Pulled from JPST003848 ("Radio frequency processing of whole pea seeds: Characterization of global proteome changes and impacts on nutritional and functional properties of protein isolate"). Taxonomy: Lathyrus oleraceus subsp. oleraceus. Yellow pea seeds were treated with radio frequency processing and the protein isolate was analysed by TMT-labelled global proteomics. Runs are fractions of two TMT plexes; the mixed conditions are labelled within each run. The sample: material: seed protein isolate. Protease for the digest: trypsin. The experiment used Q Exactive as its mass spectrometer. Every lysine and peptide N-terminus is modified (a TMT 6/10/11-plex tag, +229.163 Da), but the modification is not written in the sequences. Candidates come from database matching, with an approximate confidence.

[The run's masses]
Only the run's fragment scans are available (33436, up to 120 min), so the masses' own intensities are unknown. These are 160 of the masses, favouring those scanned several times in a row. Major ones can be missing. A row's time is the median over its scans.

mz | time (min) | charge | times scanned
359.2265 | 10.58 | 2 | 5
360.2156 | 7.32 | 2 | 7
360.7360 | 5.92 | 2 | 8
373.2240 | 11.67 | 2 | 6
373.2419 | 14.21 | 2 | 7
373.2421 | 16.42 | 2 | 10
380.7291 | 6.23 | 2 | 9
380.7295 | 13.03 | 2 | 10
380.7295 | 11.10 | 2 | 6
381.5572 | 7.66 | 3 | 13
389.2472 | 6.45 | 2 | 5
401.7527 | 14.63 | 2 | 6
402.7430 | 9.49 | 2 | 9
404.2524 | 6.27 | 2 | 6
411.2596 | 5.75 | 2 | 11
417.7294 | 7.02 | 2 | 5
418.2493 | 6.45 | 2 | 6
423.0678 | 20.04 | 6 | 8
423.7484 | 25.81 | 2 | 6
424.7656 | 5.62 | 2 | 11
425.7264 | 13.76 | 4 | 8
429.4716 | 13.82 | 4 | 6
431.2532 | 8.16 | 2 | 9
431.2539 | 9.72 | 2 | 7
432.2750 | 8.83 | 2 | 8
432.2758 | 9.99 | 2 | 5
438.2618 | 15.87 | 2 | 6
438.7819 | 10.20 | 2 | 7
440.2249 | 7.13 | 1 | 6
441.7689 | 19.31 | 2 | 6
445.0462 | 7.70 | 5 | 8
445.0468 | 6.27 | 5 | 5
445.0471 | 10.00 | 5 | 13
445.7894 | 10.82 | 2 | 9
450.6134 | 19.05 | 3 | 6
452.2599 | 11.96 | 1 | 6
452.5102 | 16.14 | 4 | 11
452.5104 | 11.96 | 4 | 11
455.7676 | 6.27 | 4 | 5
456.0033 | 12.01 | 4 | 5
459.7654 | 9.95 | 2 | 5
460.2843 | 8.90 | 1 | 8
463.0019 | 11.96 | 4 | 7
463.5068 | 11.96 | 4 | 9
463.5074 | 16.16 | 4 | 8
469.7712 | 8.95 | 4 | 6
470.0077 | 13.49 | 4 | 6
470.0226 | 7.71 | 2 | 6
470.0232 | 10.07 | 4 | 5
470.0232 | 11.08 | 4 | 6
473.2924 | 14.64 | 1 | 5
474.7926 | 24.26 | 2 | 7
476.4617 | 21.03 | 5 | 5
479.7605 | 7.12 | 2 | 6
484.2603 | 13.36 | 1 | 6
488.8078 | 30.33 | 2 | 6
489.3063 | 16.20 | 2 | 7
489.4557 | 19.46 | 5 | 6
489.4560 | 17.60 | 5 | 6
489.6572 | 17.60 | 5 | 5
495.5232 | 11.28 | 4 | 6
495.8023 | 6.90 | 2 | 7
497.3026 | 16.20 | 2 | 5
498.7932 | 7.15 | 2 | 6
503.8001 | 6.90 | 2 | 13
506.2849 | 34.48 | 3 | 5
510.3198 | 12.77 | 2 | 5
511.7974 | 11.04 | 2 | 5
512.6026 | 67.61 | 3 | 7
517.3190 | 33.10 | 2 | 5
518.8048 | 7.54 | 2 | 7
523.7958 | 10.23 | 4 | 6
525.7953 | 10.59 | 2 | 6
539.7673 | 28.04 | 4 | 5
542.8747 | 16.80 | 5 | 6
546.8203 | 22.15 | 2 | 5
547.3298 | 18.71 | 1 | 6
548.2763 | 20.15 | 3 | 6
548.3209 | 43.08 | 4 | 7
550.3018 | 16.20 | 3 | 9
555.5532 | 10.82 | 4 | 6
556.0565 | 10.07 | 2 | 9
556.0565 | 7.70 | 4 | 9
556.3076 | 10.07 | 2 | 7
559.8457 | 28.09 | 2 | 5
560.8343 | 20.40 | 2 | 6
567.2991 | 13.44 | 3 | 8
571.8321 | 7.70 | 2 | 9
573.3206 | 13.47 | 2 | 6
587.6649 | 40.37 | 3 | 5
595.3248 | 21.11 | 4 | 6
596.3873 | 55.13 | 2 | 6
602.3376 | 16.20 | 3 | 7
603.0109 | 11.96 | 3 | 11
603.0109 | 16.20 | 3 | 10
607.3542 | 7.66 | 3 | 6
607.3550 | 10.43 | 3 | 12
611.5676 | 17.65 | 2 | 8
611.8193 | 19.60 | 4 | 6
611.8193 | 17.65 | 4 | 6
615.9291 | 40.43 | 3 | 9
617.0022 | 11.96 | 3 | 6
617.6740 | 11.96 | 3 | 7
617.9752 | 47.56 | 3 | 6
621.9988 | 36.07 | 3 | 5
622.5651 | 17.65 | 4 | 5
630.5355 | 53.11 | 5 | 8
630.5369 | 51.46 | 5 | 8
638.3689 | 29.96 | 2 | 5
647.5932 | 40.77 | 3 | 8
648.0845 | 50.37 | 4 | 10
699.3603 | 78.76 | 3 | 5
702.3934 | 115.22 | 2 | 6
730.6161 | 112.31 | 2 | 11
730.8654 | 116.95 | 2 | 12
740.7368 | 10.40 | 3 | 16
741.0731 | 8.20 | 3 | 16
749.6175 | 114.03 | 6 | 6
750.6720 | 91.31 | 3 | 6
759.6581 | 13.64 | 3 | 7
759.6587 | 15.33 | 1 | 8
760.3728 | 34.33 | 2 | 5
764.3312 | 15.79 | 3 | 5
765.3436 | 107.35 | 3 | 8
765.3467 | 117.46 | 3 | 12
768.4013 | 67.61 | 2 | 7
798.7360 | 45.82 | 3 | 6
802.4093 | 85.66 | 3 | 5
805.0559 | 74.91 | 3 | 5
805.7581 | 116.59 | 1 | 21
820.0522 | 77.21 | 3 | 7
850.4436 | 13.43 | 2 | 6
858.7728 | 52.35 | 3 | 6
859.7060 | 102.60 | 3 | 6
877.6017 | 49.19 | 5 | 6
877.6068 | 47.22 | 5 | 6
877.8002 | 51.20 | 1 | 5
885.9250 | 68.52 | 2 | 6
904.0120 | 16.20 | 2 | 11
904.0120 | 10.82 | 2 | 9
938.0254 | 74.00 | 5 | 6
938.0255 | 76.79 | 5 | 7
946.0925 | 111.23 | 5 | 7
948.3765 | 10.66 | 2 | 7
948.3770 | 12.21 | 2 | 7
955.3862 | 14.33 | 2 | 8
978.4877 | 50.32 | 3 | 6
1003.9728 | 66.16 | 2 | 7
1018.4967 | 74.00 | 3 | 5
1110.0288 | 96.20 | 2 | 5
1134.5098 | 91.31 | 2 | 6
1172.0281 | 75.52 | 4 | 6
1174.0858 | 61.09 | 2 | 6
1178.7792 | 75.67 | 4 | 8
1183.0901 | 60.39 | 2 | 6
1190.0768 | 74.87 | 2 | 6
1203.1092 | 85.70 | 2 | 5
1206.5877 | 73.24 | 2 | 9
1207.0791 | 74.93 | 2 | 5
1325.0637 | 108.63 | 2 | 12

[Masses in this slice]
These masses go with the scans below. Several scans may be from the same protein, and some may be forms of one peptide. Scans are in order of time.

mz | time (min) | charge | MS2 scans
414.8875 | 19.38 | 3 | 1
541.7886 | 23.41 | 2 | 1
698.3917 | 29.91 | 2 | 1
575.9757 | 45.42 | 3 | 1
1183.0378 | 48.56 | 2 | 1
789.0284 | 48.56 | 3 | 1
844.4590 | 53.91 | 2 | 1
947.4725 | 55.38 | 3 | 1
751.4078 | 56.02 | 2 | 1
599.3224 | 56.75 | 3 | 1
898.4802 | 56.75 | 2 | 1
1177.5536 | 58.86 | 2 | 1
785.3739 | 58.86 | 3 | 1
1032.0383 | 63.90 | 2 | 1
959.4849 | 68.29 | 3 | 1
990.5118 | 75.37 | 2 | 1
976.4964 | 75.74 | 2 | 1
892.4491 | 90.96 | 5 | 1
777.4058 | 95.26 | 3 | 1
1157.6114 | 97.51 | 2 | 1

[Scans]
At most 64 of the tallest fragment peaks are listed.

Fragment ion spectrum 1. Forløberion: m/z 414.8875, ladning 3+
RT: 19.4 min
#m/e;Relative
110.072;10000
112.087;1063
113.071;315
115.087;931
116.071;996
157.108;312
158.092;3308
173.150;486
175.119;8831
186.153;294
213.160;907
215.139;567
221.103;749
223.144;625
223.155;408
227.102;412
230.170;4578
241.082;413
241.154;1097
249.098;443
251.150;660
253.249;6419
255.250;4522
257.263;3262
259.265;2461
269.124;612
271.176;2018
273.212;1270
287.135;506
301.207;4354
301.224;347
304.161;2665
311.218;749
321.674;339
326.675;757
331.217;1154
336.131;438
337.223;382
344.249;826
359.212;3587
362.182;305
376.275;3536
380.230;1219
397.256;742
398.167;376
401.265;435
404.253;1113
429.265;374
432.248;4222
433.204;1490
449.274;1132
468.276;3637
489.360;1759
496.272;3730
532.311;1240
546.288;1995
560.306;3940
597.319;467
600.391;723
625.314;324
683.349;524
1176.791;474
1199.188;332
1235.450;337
Fragment assignments:
110.072,H immonium
112.087,R-NH3 immonium
157.108,y(1)-H2O
158.092,y(1)-NH3
175.119,y(1)
223.155,int. HL-CO
230.170,whole tag
251.150,int. HL
273.212,a(1)
287.135,y(2)-NH3
301.207,b(1)
304.161,y(2)
404.253,a(2)
432.248,b(2)
433.204,y(3)
532.311,a(3)
546.288,y(4)
560.306,b(3)
683.349,y(5)
Best match: AMQHLEER
Confidence in the match: secure, 99%
Runners-up: -
From: 1,4-alpha-glucan-branching enzyme 1, chloroplastic/amyloplastic (SBEI, Q41058)

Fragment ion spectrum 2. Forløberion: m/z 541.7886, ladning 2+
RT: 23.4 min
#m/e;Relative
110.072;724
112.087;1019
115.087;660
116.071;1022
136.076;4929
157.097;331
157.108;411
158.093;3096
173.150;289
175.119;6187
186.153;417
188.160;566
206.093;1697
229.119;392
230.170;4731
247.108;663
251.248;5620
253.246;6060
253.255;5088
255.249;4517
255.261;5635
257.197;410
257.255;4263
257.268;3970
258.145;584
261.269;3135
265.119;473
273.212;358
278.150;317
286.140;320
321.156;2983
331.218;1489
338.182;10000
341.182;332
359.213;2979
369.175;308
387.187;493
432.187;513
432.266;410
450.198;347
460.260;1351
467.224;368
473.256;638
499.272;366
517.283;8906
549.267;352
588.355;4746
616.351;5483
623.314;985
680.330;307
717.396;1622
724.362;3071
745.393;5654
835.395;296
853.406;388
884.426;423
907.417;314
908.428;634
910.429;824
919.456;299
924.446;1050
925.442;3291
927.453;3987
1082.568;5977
Fragment assignments:
112.087,R-NH3 immonium
136.076,Y immonium
157.097,int. GV
157.108,y(1)-H2O
158.093,y(1)-NH3
175.119,y(1)
229.119,int. VE
230.170,whole tag
258.145,int. TGV
286.140,int. GVE
321.156,y(2)-NH3
331.218,a(1)
338.182,y(2)
359.213,b(1)
387.187,int. TGVE
432.266,a(2)
450.198,y(3)-NH3
460.260,b(2)
467.224,y(3)
499.272,b(3)-H2O
517.283,b(3)
549.267,y(4)-NH3
588.355,a(4)
616.351,b(4)
623.314,y(5)
717.396,a(5)
724.362,y(6)
745.393,b(5)
1082.568,prec
Best match: ETGVEYR
Confidence in the match: secure, 99%
Runners-up: -
From: Dihydrolipoyl dehydrogenase, mitochondrial (LPD, P31023)

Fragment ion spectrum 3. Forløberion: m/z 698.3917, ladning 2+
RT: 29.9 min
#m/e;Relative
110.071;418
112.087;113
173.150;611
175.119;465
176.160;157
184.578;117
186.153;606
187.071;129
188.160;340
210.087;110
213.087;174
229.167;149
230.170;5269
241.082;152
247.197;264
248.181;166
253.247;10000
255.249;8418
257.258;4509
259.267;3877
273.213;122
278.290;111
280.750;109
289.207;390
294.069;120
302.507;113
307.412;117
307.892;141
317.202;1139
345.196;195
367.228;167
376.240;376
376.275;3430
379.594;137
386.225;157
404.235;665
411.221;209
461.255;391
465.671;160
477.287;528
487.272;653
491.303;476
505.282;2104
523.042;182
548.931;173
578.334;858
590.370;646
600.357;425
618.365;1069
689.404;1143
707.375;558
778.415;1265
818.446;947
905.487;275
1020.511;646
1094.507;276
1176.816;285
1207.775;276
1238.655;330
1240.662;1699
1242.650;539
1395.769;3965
Fragment assignments:
230.170,whole tag
289.207,a(1)
317.202,b(1)
376.240,a(2)
376.275,y(1)
386.225,b(2)-H2O
404.235,b(2)
477.287,a(3)
487.272,b(3)-H2O
491.303,y(2)
505.282,b(3)
578.334,y(3)
590.370,a(4)
600.357,b(4)-H2O
618.365,b(4)
689.404,b(5)
707.375,y(4)
778.415,y(5)
818.446,b(6)
1020.511,b(8)
1395.769,prec
Best match: SSTIAESDK
Confidence in the match: secure, 99%
Runners-up: -
From: 1,4-alpha-glucan-branching enzyme 1, chloroplastic/amyloplastic (SBEI, Q41058)

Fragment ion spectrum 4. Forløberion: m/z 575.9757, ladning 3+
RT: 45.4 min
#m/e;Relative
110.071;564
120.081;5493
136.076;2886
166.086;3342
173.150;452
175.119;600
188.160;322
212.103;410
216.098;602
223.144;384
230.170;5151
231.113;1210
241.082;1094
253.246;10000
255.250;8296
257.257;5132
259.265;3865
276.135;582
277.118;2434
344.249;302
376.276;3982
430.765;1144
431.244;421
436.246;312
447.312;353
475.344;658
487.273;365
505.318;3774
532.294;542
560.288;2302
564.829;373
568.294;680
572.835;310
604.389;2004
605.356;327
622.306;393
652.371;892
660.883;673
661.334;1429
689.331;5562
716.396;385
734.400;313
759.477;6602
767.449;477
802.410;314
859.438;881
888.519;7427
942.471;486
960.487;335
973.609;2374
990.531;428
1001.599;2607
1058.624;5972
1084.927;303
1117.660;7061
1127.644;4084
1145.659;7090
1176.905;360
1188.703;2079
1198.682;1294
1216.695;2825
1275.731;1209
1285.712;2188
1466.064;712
Fragment assignments:
120.081,F immonium
166.086,y(1)
216.098,int. GSA
230.170,whole tag
277.118,y(2)-H2O
436.246,b(4)-NH3^2
652.371,b(9)^2
716.396,b(10)^2
759.477,b(3)
888.519,b(4)
973.609,a(5)
1001.599,b(5)
1058.624,b(6)
1117.660,a(7)
1127.644,b(7)-H2O
1145.659,b(7)
1188.703,a(8)
1198.682,b(8)-H2O
1216.695,b(8)
1285.712,b(9)-H2O
Best match: GKDEIGSASQEF
Confidence in the match: secure, 99%
Runners-up: -
From: Histone H2A (KIW84_030439, A0A9D4XPC4)

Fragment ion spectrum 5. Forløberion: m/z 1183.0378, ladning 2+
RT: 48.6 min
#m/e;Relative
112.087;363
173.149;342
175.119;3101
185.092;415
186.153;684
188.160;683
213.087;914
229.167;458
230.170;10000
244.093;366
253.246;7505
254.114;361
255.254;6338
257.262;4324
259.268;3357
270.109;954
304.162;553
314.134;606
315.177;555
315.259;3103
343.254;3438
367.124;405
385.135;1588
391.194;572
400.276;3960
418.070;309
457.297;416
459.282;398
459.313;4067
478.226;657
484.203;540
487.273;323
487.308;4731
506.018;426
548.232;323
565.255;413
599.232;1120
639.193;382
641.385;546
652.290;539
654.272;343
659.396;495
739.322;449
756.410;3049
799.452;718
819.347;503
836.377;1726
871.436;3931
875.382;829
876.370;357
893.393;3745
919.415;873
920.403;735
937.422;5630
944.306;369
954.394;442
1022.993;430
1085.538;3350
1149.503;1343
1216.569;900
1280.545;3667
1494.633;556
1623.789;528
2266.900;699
Fragment assignments:
112.087,R-NH3 immonium
175.119,y(1)
185.092,int. SP
213.087,int. PD
230.170,whole tag
270.109,int. PGD
304.162,y(2)
314.134,int. PDT
315.259,a(1)
343.254,b(1)
385.135,int. PGDD
391.194,y(3)
400.276,b(2)
459.313,a(3)
478.226,y(4)
484.203,int. PGDDV
487.308,b(3)
548.232,y(5)-NH3
565.255,y(5)
599.232,int. PGDDVD
641.385,b(5)
652.290,y(6)
739.322,y(7)
756.410,b(6)
819.347,y(8)-NH3
836.377,y(8)
871.436,b(7)
919.415,y(9)-H2O
920.403,y(9)-NH3
937.422,y(9)
1085.538,b(9)
1149.503,y(11)
1216.569,b(10)
1280.545,y(12)
1494.633,y(14)
Best match: LGSPGDDVDMPDTPSSSSSER
Confidence in the match: secure, 99%
Runners-up: -
From: Hsp70-Hsp90 organizing protein 2 (KIW84_025240, A0A9D4YIN8)

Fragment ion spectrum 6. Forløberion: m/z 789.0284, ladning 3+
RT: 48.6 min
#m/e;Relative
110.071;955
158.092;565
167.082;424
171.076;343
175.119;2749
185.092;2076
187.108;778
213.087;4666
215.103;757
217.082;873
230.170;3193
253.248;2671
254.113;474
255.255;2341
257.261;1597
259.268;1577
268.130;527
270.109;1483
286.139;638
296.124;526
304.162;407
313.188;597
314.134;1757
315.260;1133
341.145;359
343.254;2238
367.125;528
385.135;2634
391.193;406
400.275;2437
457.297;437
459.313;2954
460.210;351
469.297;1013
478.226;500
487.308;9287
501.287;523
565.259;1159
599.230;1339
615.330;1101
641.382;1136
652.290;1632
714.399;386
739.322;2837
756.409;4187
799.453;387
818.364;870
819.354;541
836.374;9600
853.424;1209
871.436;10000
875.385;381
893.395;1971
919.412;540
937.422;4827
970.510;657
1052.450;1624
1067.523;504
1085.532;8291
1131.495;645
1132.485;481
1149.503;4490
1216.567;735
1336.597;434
Same neutral mass as scan 5, in a different charge state and at about the same time. Shared peaks include scan 5's y(3), y(4), y(5), y(6), y(7), y(8), y(9) and y(11).
Fragment assignments:
158.092,y(1)-NH3
167.082,int. SP-H2O
175.119,y(1)
185.092,int. SP
187.108,int. DV-CO
213.087,int. PD
215.103,int. DV
217.082,int. DT
230.170,whole tag
268.130,int. TPS-H2O
270.109,int. PGD
286.139,int. TPS
296.124,int. PDT-H2O
304.162,y(2)
314.134,int. PDT
315.260,a(1)
343.254,b(1)
385.135,int. PGDD
391.193,y(3)
400.275,b(2)
459.313,a(3)
460.210,y(4)-H2O
469.297,b(3)-H2O
478.226,y(4)
487.308,b(3)
565.259,y(5)
599.230,int. PGDDVD
641.382,b(5)
652.290,y(6)
739.322,y(7)
756.409,b(6)
818.364,y(8)-H2O
819.354,y(8)-NH3
836.374,y(8)
853.424,b(7)-H2O
871.436,b(7)
919.412,y(9)-H2O
937.422,y(9)
970.510,b(8)
1052.450,y(10)
1067.523,b(9)-H2O
1085.532,b(9)
1131.495,y(11)-H2O
1132.485,y(11)-NH3
1149.503,y(11)
1216.567,b(10)
Best match: LGSPGDDVDMPDTPSSSSSER
Confidence in the match: secure, 99%
Runners-up: -
From: Hsp70-Hsp90 organizing protein 2 (KIW84_025240, A0A9D4YIN8)

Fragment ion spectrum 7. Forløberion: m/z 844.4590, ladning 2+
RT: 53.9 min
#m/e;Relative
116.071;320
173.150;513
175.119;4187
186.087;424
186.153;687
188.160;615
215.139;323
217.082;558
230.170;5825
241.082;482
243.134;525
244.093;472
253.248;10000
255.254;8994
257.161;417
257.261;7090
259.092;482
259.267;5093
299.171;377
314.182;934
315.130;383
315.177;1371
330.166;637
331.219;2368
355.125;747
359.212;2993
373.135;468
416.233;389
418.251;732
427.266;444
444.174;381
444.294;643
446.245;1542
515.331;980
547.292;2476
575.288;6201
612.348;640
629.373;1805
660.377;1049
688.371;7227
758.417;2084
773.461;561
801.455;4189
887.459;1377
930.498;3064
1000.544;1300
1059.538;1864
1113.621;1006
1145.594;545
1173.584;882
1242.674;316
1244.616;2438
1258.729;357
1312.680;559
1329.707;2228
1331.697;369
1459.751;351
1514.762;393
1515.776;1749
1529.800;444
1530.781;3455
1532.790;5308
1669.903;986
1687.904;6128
Fragment assignments:
175.119,y(1)
186.087,int. NA
215.139,int. EL-CO
217.082,int. SE
230.170,whole tag
241.082,int. EE-H2O
243.134,int. EL
244.093,int. EN
257.161,y(2)-NH3
259.092,int. EE
299.171,int. NAL
314.182,y(3)-NH3
315.130,int. ENA
330.166,int. SEL
331.219,a(1)
355.125,int. EEN-H2O
359.212,b(1)
373.135,int. EEN
418.251,a(2)
427.266,y(4)-NH3
444.174,int. EENA
444.294,y(4)
446.245,b(2)
515.331,y(5)
547.292,a(3)
575.288,b(3)
612.348,y(6)-NH3
629.373,y(6)
660.377,a(4)
688.371,b(4)
758.417,y(7)
773.461,a(5)
801.455,b(5)
887.459,y(8)
930.498,b(6)
1000.544,y(9)
1059.538,b(7)
1113.621,y(10)
1145.594,a(8)
1173.584,b(8)
1242.674,y(11)
1244.616,b(9)
1312.680,y(12)-NH3
1329.707,y(12)
1687.904,prec
Best match: ESELIEENALGVR
Confidence in the match: secure, 99%
Runners-up: -
From: isopentenyl-diphosphate Delta-isomerase (KIW84_033422, A0A9D4Y0M5)

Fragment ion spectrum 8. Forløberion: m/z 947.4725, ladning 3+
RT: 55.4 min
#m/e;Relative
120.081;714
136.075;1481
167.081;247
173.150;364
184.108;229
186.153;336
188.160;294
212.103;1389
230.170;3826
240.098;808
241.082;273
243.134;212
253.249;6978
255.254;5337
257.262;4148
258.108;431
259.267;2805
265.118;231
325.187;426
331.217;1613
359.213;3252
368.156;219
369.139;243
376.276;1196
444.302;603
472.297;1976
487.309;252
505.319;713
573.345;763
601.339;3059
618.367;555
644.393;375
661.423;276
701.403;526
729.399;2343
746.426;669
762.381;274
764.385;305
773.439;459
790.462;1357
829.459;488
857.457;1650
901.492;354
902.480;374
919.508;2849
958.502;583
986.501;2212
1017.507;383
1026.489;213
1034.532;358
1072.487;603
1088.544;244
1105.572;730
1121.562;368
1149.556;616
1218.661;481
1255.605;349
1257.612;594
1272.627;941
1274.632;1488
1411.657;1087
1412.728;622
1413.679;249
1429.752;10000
Fragment assignments:
120.081,F immonium
136.075,Y immonium
184.108,int. PN-CO
212.103,int. PN
230.170,whole tag
240.098,int. EQ-H2O
243.134,int. LE
258.108,int. EQ
325.187,int. PNL
331.217,y(3)^2
359.213,b(1)
376.276,y(1)
444.302,a(2)
472.297,b(2)
487.309,y(2)-H2O
505.319,y(2)
573.345,a(3)
601.339,b(3)
644.393,y(3)-NH3
661.423,y(3)
701.403,a(4)
729.399,b(4)
764.385,y(11)-NH3^2
773.439,y(4)-NH3
790.462,y(4)
829.459,a(5)
857.457,b(5)
901.492,y(5)-H2O
902.480,y(5)-NH3
919.508,y(5)
958.502,a(6)
986.501,b(6)
1017.507,y(6)-NH3
1034.532,y(6)
1088.544,y(7)-NH3
1105.572,y(7)
1121.562,a(7)
1149.556,b(7)
1218.661,y(8)
1411.657,b(9)
1412.728,y(10)-NH3
1429.752,y(10)
Best match: ELEQQEYFDPNLADEEREK
Confidence in the match: secure, 99%
Runners-up: -
From: Hsp70-Hsp90 organizing protein 2 (KIW84_025240, A0A9D4YIN8)

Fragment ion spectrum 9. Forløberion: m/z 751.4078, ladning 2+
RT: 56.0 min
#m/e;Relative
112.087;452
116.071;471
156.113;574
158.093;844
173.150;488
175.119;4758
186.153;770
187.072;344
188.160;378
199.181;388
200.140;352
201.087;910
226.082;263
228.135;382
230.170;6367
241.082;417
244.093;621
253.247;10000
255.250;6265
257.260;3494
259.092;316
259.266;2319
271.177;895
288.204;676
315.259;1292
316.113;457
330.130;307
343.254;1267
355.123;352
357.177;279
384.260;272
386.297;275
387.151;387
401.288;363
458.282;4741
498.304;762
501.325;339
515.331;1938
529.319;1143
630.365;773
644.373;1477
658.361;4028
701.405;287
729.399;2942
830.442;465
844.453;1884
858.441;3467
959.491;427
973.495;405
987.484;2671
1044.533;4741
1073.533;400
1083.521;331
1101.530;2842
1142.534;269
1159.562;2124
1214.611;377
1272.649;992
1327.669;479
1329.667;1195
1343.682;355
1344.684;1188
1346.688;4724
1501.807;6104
Fragment assignments:
112.087,R-NH3 immonium
158.093,y(1)-NH3
175.119,y(1)
187.072,int. DA
200.140,int. NL-CO
201.087,int. AE
226.082,int. EN-H2O
228.135,int. NL
230.170,whole tag
241.082,int. EE-H2O
244.093,int. EN
259.092,int. EE
271.177,y(2)-NH3
288.204,y(2)
315.259,a(1)
316.113,int. DAE
330.130,int. EAE
343.254,b(1)
357.177,int. ENL
384.260,y(3)-NH3
387.151,int. DAEA
401.288,y(3)
458.282,b(2)
498.304,y(4)-NH3
501.325,a(3)
515.331,y(4)
529.319,b(3)
630.365,a(4)
644.373,y(5)
658.361,b(4)
701.405,a(5)
729.399,b(5)
830.442,a(6)
844.453,y(7)
858.441,b(6)
959.491,a(7)
973.495,y(8)
987.484,b(7)
1044.533,y(9)
1073.533,a(8)
1083.521,b(8)-H2O
1101.530,b(8)
1142.534,y(10)-NH3
1159.562,y(10)
1214.611,b(9)
1501.807,prec
Best match: LDAEAEENLLR
Confidence in the match: secure, 99%
Runners-up: -
From: ARM repeat superfamily protein (KIW84_075582, A0A9D4VX26)

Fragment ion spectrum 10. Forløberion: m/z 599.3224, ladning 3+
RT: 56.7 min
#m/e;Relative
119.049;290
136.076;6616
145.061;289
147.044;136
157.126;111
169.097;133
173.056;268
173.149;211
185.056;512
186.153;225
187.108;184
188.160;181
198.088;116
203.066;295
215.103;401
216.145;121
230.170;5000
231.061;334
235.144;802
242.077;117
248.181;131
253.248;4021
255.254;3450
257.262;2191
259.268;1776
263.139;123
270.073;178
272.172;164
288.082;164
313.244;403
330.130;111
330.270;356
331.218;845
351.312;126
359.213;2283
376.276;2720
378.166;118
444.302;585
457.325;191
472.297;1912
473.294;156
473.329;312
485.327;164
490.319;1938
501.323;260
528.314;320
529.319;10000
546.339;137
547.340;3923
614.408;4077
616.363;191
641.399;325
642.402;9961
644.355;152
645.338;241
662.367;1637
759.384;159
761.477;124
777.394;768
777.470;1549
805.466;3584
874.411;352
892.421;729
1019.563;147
Fragment assignments:
136.076,Y immonium
145.061,int. N[Deamidated]G-CO
173.056,int. N[Deamidated]G
187.108,int. VD-CO
203.066,int. DD-CO
215.103,int. VD
230.170,whole tag
231.061,int. DD
235.144,int. YV-CO
263.139,int. YV
288.082,int. DN[Deamidated]G
330.130,int. VDD
331.218,a(1)
359.213,b(1)
376.276,y(1)
378.166,int. YVD
444.302,a(2)
472.297,b(2)
473.294,y(2)-NH3
490.319,y(2)
501.323,a(3)
529.319,b(3)
547.340,y(3)
614.408,a(4)
642.402,b(4)
644.355,y(4)-H2O
645.338,y(4)-NH3
662.367,y(4)
759.384,y(5)-H2O
777.394,y(5)
777.470,a(5)
805.466,b(5)
874.411,y(6)-H2O
892.421,y(6)
1019.563,b(7)
Best match: ELGLYVDDN[Deamidated]GNK
Confidence in the match: secure, 99%
Runners-up: -
From: Uncharacterized protein (KIW84_013360, A0A9D5BK51)

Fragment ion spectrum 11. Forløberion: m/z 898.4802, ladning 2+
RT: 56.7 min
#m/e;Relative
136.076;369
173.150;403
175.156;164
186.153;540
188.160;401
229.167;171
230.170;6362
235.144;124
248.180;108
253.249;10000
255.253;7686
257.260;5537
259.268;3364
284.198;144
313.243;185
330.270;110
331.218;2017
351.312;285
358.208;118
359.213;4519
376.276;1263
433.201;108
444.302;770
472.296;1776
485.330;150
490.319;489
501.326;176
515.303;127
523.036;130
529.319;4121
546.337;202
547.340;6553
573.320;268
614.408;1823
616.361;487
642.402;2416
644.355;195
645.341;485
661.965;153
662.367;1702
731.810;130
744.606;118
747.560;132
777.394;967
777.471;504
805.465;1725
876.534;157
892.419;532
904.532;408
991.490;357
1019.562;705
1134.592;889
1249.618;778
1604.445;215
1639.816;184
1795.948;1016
Same neutral mass as scan 10, in a different charge state and at about the same time. Recurring here: that scan's b(5), b(7), y(1), y(2), y(3), y(4), y(5) and y(6).
Fragment assignments:
136.076,Y immonium
230.170,whole tag
284.198,int. LGL
331.218,a(1)
359.213,b(1)
376.276,y(1)
444.302,a(2)
472.296,b(2)
490.319,y(2)
501.326,a(3)
529.319,b(3)
547.340,y(3)
614.408,a(4)
642.402,b(4)
644.355,y(4)-H2O
645.341,y(4)-NH3
662.367,y(4)
777.394,y(5)
777.471,a(5)
805.465,b(5)
876.534,a(6)
892.419,y(6)
904.532,b(6)
991.490,y(7)
1019.562,b(7)
1134.592,b(8)
1249.618,b(9)
1795.948,prec
Best match: ELGLYVDDN[Deamidated]GNK
Confidence in the match: secure, 99%
Runners-up: -
From: Uncharacterized protein (KIW84_013360, A0A9D5BK51)

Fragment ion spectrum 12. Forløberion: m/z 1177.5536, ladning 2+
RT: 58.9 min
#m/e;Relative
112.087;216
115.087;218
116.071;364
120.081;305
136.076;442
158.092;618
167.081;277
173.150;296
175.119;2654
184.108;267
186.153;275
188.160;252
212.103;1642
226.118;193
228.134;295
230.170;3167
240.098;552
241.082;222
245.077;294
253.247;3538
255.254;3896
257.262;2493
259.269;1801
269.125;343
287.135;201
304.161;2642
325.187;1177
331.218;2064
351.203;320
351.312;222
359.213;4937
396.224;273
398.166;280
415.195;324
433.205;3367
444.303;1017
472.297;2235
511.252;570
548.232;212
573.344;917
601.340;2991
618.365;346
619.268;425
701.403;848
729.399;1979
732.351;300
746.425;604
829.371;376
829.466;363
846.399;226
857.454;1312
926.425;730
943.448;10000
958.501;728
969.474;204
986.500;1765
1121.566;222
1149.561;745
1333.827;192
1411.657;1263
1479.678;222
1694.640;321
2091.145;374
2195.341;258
Against scan 8, this peptide measures about 486.30 Da lighter. The peaks in common include scan 8's b(1), b(2), b(3), b(4), b(5), b(6), b(7) and b(9). Moved by the same mass: scan 8's y(3) to 175.119 (y(1) here), y(4) to 304.161 (y(2) here), y(5) to 433.205 (y(3) here), y(6) to 548.232 (y(4) here), y(7) to 619.268 (y(5) here).
Fragment assignments:
112.087,R-NH3 immonium
120.081,F immonium
136.076,Y immonium
158.092,y(1)-NH3
175.119,y(1)
184.108,int. PN-CO
212.103,int. PN
228.134,int. NL
230.170,whole tag
245.077,int. DE
287.135,y(2)-NH3
304.161,y(2)
325.187,int. PNL
331.218,a(1)
359.213,b(1)
396.224,int. PNLA
415.195,y(3)-H2O
433.205,y(3)
444.303,a(2)
472.297,b(2)
511.252,int. PNLAD
548.232,y(4)
573.344,a(3)
601.340,b(3)
619.268,y(5)
701.403,a(4)
729.399,b(4)
732.351,y(6)
829.371,y(7)-NH3
829.466,a(5)
846.399,y(7)
857.454,b(5)
926.425,y(8)-NH3
943.448,y(8)
958.501,a(6)
969.474,b(6)-NH3
986.500,b(6)
1121.566,a(7)
1149.561,b(7)
1411.657,b(9)
Best match: ELEQQEYFDPNLADEER
Confidence in the match: secure, 99%
Runners-up: -
From: Hsp70-Hsp90 organizing protein 2 (KIW84_025240, A0A9D4YIN8)

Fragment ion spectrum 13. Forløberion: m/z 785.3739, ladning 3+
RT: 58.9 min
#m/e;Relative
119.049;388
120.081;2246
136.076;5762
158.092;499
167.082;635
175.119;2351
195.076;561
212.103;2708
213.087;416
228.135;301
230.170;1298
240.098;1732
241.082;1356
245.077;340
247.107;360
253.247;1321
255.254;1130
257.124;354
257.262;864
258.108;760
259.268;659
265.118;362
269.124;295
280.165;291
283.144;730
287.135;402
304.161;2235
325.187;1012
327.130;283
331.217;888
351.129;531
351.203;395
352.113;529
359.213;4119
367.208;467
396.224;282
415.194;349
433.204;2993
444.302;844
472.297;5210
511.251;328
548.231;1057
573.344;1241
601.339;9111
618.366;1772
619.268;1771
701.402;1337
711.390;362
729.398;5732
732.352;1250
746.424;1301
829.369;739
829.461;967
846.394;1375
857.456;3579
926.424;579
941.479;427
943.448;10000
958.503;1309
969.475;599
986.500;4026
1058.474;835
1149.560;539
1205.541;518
The same neutral mass as scan 12, at another charge and at about the same time. The peaks in common include that scan's y(1), y(2), y(3), y(4), y(5), y(6), y(7) and y(8).
Fragment assignments:
120.081,F immonium
136.076,Y immonium
158.092,y(1)-NH3
175.119,y(1)
212.103,int. PN
213.087,int. DP
228.135,int. NL
230.170,whole tag
240.098,int. EQ-H2O
245.077,int. DE
257.124,int. QQ
258.108,int. EQ
287.135,y(2)-NH3
304.161,y(2)
325.187,int. PNL
327.130,int. DPN
331.217,a(1)
359.213,b(1)
396.224,int. PNLA
415.194,y(3)-H2O
433.204,y(3)
444.302,a(2)
472.297,b(2)
511.251,int. PNLAD
548.231,y(4)
573.344,a(3)
601.339,b(3)
619.268,y(5)
701.402,a(4)
711.390,b(4)-H2O
729.398,b(4)
732.352,y(6)
829.369,y(7)-NH3
829.461,a(5)
846.394,y(7)
857.456,b(5)
926.424,y(8)-NH3
943.448,y(8)
958.503,a(6)
969.475,b(6)-NH3
986.500,b(6)
1058.474,y(9)
1149.560,b(7)
1205.541,y(10)
Best match: ELEQQEYFDPNLADEER
Confidence in the match: secure, 99%
Runners-up: -
From: Hsp70-Hsp90 organizing protein 2 (KIW84_025240, A0A9D4YIN8)

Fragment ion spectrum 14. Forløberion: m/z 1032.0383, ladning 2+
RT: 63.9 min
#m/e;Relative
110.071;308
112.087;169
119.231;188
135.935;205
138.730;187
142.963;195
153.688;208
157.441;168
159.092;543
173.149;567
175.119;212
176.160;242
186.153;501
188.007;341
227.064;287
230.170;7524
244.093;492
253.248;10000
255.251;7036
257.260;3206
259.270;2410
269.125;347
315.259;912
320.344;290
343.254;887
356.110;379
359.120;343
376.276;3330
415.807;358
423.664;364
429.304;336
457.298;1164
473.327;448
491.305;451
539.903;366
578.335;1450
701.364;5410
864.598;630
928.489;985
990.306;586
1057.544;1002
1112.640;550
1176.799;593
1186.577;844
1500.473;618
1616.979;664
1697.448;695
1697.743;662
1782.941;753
Fragment assignments:
159.092,W immonium
230.170,whole tag
315.259,a(1)
343.254,b(1)
359.120,int. NED
376.276,y(1)
429.304,a(2)
457.298,b(2)
491.305,y(2)
578.335,y(3)
701.364,b(4)
928.489,b(6)
1057.544,b(7)
1186.577,b(8)
Best match: LNEDINEEWISDK
Confidence in the match: secure, 99%
Runners-up: -
From: NADH dehydrogenase [ubiquinone] iron-sulfur protein 1, mitochondrial (KIW84_053522, A0A9D4WSZ6)

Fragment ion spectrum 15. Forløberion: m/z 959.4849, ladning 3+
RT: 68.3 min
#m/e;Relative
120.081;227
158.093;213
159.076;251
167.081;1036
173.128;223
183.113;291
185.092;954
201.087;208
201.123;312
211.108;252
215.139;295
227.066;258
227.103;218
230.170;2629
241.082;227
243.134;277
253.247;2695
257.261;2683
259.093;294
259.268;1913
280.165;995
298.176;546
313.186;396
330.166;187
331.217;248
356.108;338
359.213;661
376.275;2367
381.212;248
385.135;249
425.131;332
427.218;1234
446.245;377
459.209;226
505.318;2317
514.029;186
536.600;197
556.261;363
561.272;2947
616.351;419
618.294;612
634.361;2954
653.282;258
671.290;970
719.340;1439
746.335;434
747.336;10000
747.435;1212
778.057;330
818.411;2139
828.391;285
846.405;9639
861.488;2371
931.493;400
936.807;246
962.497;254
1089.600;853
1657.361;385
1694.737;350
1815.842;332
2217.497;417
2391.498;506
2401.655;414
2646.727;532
Fragment assignments:
159.076,int. SA
167.081,int. PS-H2O
173.128,int. SL-CO
183.113,int. SL-H2O
185.092,int. PS
201.087,int. AE
201.123,int. SL
215.139,int. LE-CO
230.170,whole tag
241.082,int. EE-H2O
243.134,int. LE
259.093,int. EE
280.165,int. IPS-H2O
298.176,int. IPS
330.166,int. SLE
331.217,a(1)
359.213,b(1)
376.275,y(1)
427.218,int. PSLE
446.245,b(2)
459.209,int. SLEE
505.318,y(2)
556.261,int. PSLEE
561.272,b(3)
616.351,y(3)-H2O
618.294,b(4)
634.361,y(3)
671.290,int. PSLEED
719.340,a(5)
747.336,b(5)
818.411,a(6)
828.391,b(6)-H2O
846.405,b(6)
861.488,y(5)
1089.600,y(7)
Best match: ESDGEVIPSLEEDSAEVNLEEK
Confidence in the match: secure, 99%
Runners-up: -
From: Btz domain-containing protein (KIW84_077117, A0A9D4VYP9)

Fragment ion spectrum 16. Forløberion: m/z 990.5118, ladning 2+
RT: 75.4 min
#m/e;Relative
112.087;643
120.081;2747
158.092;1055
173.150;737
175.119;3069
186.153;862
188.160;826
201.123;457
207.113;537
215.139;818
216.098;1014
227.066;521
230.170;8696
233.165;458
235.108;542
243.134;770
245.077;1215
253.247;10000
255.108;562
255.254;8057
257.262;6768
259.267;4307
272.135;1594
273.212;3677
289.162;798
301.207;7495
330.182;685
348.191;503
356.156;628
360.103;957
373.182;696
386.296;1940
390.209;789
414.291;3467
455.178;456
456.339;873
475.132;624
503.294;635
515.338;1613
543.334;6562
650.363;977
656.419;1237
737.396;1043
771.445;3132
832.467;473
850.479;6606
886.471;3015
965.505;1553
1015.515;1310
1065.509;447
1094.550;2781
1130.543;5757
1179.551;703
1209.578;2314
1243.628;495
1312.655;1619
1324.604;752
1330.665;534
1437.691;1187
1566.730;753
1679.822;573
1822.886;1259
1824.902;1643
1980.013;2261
Fragment assignments:
112.087,R-NH3 immonium
120.081,F immonium
158.092,y(1)-NH3
175.119,y(1)
201.123,int. IS
207.113,int. SF-CO
215.139,int. LT
216.098,int. TN
227.066,int. DE-H2O
230.170,whole tag
235.108,int. SF
243.134,int. LE
245.077,int. DE
272.135,y(2)-NH3
273.212,a(1)
289.162,y(2)
301.207,b(1)
330.182,int. ISF-H2O
348.191,int. ISF
360.103,int. DDE
373.182,y(3)-NH3
386.296,a(2)
390.209,y(3)
414.291,b(2)
475.132,int. DDED
503.294,y(4)
515.338,a(3)
543.334,b(3)
650.363,y(5)
656.419,b(4)
737.396,y(6)
771.445,b(5)
832.467,y(7)-H2O
850.479,y(7)
886.471,b(6)
965.505,y(8)
1015.515,b(7)
1094.550,y(9)
1130.543,b(8)
1209.578,y(10)
1243.628,b(9)
1312.655,b(10)-H2O
1324.604,y(11)
1330.665,b(10)
1437.691,y(12)
1566.730,y(13)
1679.822,y(14)
1980.013,prec
Best match: ALELDDEDISFLTNR
Confidence in the match: secure, 99%
Runners-up: -
From: Hsp70-Hsp90 organizing protein 2 (KIW84_025240, A0A9D4YIN8)

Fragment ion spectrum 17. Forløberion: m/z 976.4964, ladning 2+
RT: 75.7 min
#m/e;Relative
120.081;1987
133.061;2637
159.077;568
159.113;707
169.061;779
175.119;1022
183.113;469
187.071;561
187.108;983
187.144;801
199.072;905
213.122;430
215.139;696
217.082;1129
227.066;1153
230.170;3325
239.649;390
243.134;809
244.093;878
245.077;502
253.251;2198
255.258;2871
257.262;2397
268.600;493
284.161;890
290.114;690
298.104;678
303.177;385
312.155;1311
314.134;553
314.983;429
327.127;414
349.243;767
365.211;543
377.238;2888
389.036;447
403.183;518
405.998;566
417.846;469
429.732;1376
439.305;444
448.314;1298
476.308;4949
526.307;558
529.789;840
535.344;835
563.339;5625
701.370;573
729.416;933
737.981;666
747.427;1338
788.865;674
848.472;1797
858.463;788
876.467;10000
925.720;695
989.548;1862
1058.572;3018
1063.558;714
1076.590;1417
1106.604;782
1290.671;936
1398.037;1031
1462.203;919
Fragment assignments:
120.081,F immonium
133.061,y(1)
159.077,int. EG-CO
159.113,int. VS-CO
169.061,int. EG-H2O
187.071,int. EG
187.108,int. VS
187.144,int. TI-CO
199.072,int. SE-H2O
215.139,int. TI
217.082,int. SE
230.170,whole tag
243.134,int. EI
244.093,y(2)-H2O
245.077,y(2)-NH3
284.161,int. VSP
314.134,int. PSE
349.243,a(1)
377.238,b(1)
403.183,int. SVDT
448.314,a(2)
476.308,b(2)
535.344,a(3)
563.339,b(3)
729.416,b(5)-H2O
747.427,b(5)
848.472,a(6)
858.463,b(6)-H2O
876.467,b(6)
989.548,b(7)
1058.572,b(8)-H2O
1076.590,b(8)
1290.671,b(10)
Best match: FVSPSEISVDTIEGEN
Confidence in the match: probable, 90%
Runners-up: -
From: Dihydrolipoyl dehydrogenase, mitochondrial (LPD, P31023)

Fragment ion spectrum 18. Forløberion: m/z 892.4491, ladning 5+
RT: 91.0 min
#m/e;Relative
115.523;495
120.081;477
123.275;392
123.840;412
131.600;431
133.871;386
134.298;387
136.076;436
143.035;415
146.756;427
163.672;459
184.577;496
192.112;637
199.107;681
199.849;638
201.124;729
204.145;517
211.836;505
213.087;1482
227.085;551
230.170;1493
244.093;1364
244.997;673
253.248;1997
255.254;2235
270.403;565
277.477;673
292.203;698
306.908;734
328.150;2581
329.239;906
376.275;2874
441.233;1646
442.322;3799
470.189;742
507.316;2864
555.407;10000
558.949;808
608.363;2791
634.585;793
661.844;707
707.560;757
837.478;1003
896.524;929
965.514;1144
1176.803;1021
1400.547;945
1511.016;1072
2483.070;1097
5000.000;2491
Fragment assignments:
201.124,int. SL
213.087,int. PD
230.170,whole tag
244.093,int. DQ
329.239,b(1)
376.275,y(1)
442.322,b(2)
470.189,int. PEDQ
507.316,y(2)
555.407,b(3)
608.363,y(3)
896.524,b(6)
965.514,y(6)
Best match: VLIPEDQDNSVSLADQLENPDITSEDAQNLEDLTMK
Confidence in the match: uncertain, 60%
Runners-up: -
From: 1,4-alpha-glucan-branching enzyme 1, chloroplastic/amyloplastic (SBEI, Q41058), if the peptide is right

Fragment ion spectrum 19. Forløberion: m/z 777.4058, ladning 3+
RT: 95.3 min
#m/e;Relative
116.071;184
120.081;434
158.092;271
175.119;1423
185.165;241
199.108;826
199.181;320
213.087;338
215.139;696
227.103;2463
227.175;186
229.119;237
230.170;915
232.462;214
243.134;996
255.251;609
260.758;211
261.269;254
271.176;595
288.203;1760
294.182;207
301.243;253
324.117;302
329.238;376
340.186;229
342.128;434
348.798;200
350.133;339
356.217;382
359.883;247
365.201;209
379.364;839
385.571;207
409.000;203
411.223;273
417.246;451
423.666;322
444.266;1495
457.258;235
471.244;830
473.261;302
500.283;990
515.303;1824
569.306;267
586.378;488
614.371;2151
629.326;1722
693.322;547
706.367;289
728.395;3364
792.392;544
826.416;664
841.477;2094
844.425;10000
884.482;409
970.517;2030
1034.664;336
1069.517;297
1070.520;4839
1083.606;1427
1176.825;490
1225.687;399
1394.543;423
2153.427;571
Fragment assignments:
158.092,y(1)-NH3
175.119,y(1)
199.108,int. PE-CO
199.181,int. LL-CO
213.087,int. DP
215.139,int. EL-CO
227.103,int. PE
227.175,int. LL
229.119,int. VE
230.170,whole tag
243.134,int. EL
271.176,y(2)-NH3
288.203,y(2)
301.243,a(1)
324.117,int. DPE-H2O
329.238,b(1)
340.186,int. PEL
342.128,int. DPE
356.217,int. ELL
417.246,y(3)
444.266,b(2)
471.244,int. ELVE
500.283,y(4)-CH4SO
515.303,b(3)
586.378,a(4)
614.371,b(4)
629.326,y(5)-CH4SO
693.322,y(5)
728.395,y(6)-CH4SO
792.392,y(6)
826.416,b(6)-H2O
841.477,y(7)-CH4SO
844.425,b(6)
970.517,y(8)-CH4SO
1070.520,b(8)
1083.606,y(9)-CH4SO
Best match: VDAVDDPELLELVEM[Oxidation]ELR
Confidence in the match: secure, 99%
Runners-up: -
From: Elongation factor Tu (KIW84_032255, A0A9D4XX16)

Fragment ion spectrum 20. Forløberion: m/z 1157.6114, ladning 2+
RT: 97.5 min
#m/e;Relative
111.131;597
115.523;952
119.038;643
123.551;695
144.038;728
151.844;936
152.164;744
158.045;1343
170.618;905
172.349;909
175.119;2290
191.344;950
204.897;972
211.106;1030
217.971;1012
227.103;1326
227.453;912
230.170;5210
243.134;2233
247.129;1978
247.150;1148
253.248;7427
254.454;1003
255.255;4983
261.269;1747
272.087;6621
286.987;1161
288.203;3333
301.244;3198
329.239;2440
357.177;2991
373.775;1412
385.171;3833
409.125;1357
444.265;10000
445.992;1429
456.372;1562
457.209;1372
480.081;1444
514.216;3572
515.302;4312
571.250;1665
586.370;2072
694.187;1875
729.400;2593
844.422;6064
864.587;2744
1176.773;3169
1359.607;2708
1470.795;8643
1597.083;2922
Against scan 19, the neutral mass is about 15.99 Da lighter. Shared peaks include scan 19's b(1), b(2), b(3), b(6), y(1) and y(2).
Fragment assignments:
175.119,y(1)
230.170,whole tag
288.203,y(2)
301.244,a(1)
329.239,b(1)
444.265,b(2)
515.302,b(3)
729.400,b(5)
844.422,b(6)
1470.795,y(12)
Best match: VDAVDDPELLELVEMELR
Confidence in the match: probable, 90%
Runners-up: -
From: Elongation factor Tu (KIW84_032255, A0A9D4XX16)

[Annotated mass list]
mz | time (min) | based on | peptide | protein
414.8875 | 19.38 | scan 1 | AMQHLEER | SBEI
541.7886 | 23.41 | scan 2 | ETGVEYR | LPD
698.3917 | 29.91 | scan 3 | SSTIAESDK | SBEI
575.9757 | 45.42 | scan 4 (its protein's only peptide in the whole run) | GKDEIGSASQEF | Histone H2A (A0A9D4XPC4) (rests on one peptide)
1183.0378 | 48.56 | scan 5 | LGSPGDDVDMPDTPSSSSSER | Hsp70-Hsp90 organizing protein 2 (A0A9D4YIN8)
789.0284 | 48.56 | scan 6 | LGSPGDDVDMPDTPSSSSSER | Hsp70-Hsp90 organizing protein 2 (A0A9D4YIN8)
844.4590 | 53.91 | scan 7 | ESELIEENALGVR | isopentenyl-diphosphate Delta-isomerase (A0A9D4Y0M5)
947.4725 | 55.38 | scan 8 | ELEQQEYFDPNLADEEREK | Hsp70-Hsp90 organizing protein 2 (A0A9D4YIN8)
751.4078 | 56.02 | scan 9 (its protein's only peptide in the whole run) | LDAEAEENLLR | ARM repeat superfamily protein (A0A9D4VX26) (rests on one peptide)
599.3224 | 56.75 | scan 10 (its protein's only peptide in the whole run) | ELGLYVDDN[Deamidated]GNK | Uncharacterized protein (A0A9D5BK51) (rests on one peptide)
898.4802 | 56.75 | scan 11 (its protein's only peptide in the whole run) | ELGLYVDDN[Deamidated]GNK | Uncharacterized protein (A0A9D5BK51) (rests on one peptide)
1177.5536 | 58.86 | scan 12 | ELEQQEYFDPNLADEER | Hsp70-Hsp90 organizing protein 2 (A0A9D4YIN8)
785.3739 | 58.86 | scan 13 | ELEQQEYFDPNLADEER | Hsp70-Hsp90 organizing protein 2 (A0A9D4YIN8)
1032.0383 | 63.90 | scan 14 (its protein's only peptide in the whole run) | LNEDINEEWISDK | NADH dehydrogenase [ubiquinone] iron-sulfur protein 1, mitochondrial (A0A9D4WSZ6) (rests on one peptide)
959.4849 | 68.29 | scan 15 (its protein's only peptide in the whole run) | ESDGEVIPSLEEDSAEVNLEEK | Btz domain-containing protein (A0A9D4VYP9) (rests on one peptide)
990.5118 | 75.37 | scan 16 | ALELDDEDISFLTNR | Hsp70-Hsp90 organizing protein 2 (A0A9D4YIN8)
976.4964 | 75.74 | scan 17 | FVSPSEISVDTIEGEN | LPD
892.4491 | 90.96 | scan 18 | VLIPEDQDNSVSLADQLENPDITSEDAQNLEDLTMK (uncertain) | SBEI, if the peptide is right
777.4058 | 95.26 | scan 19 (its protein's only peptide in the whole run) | VDAVDDPELLELVEM[Oxidation]ELR | Elongation factor Tu (A0A9D4XX16) (rests on one peptide)
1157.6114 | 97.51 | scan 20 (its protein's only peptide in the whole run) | VDAVDDPELLELVEMELR | Elongation factor Tu (A0A9D4XX16) (rests on one peptide)

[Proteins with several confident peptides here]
- Scans 1 and 3: 2 peptides of 1,4-alpha-glucan-branching enzyme 1, chloroplastic/amyloplastic (SBEI, Q41058). These scans cover residues 58-66 and 733-740 of its 922 residues. Scan 18 may belong here too.
- Scans 2 and 17: 2 peptides of Dihydrolipoyl dehydrogenase, mitochondrial (LPD, P31023). These scans cover residues 151-166 and 404-410 of its 501 residues.
- Scans 5, 6, 8, 12, 13 and 16: 4 peptides of Hsp70-Hsp90 organizing protein 2 (KIW84_025240, A0A9D4YIN8). These scans cover residues 195-215, 278-292 and 379-397 of its 580 residues.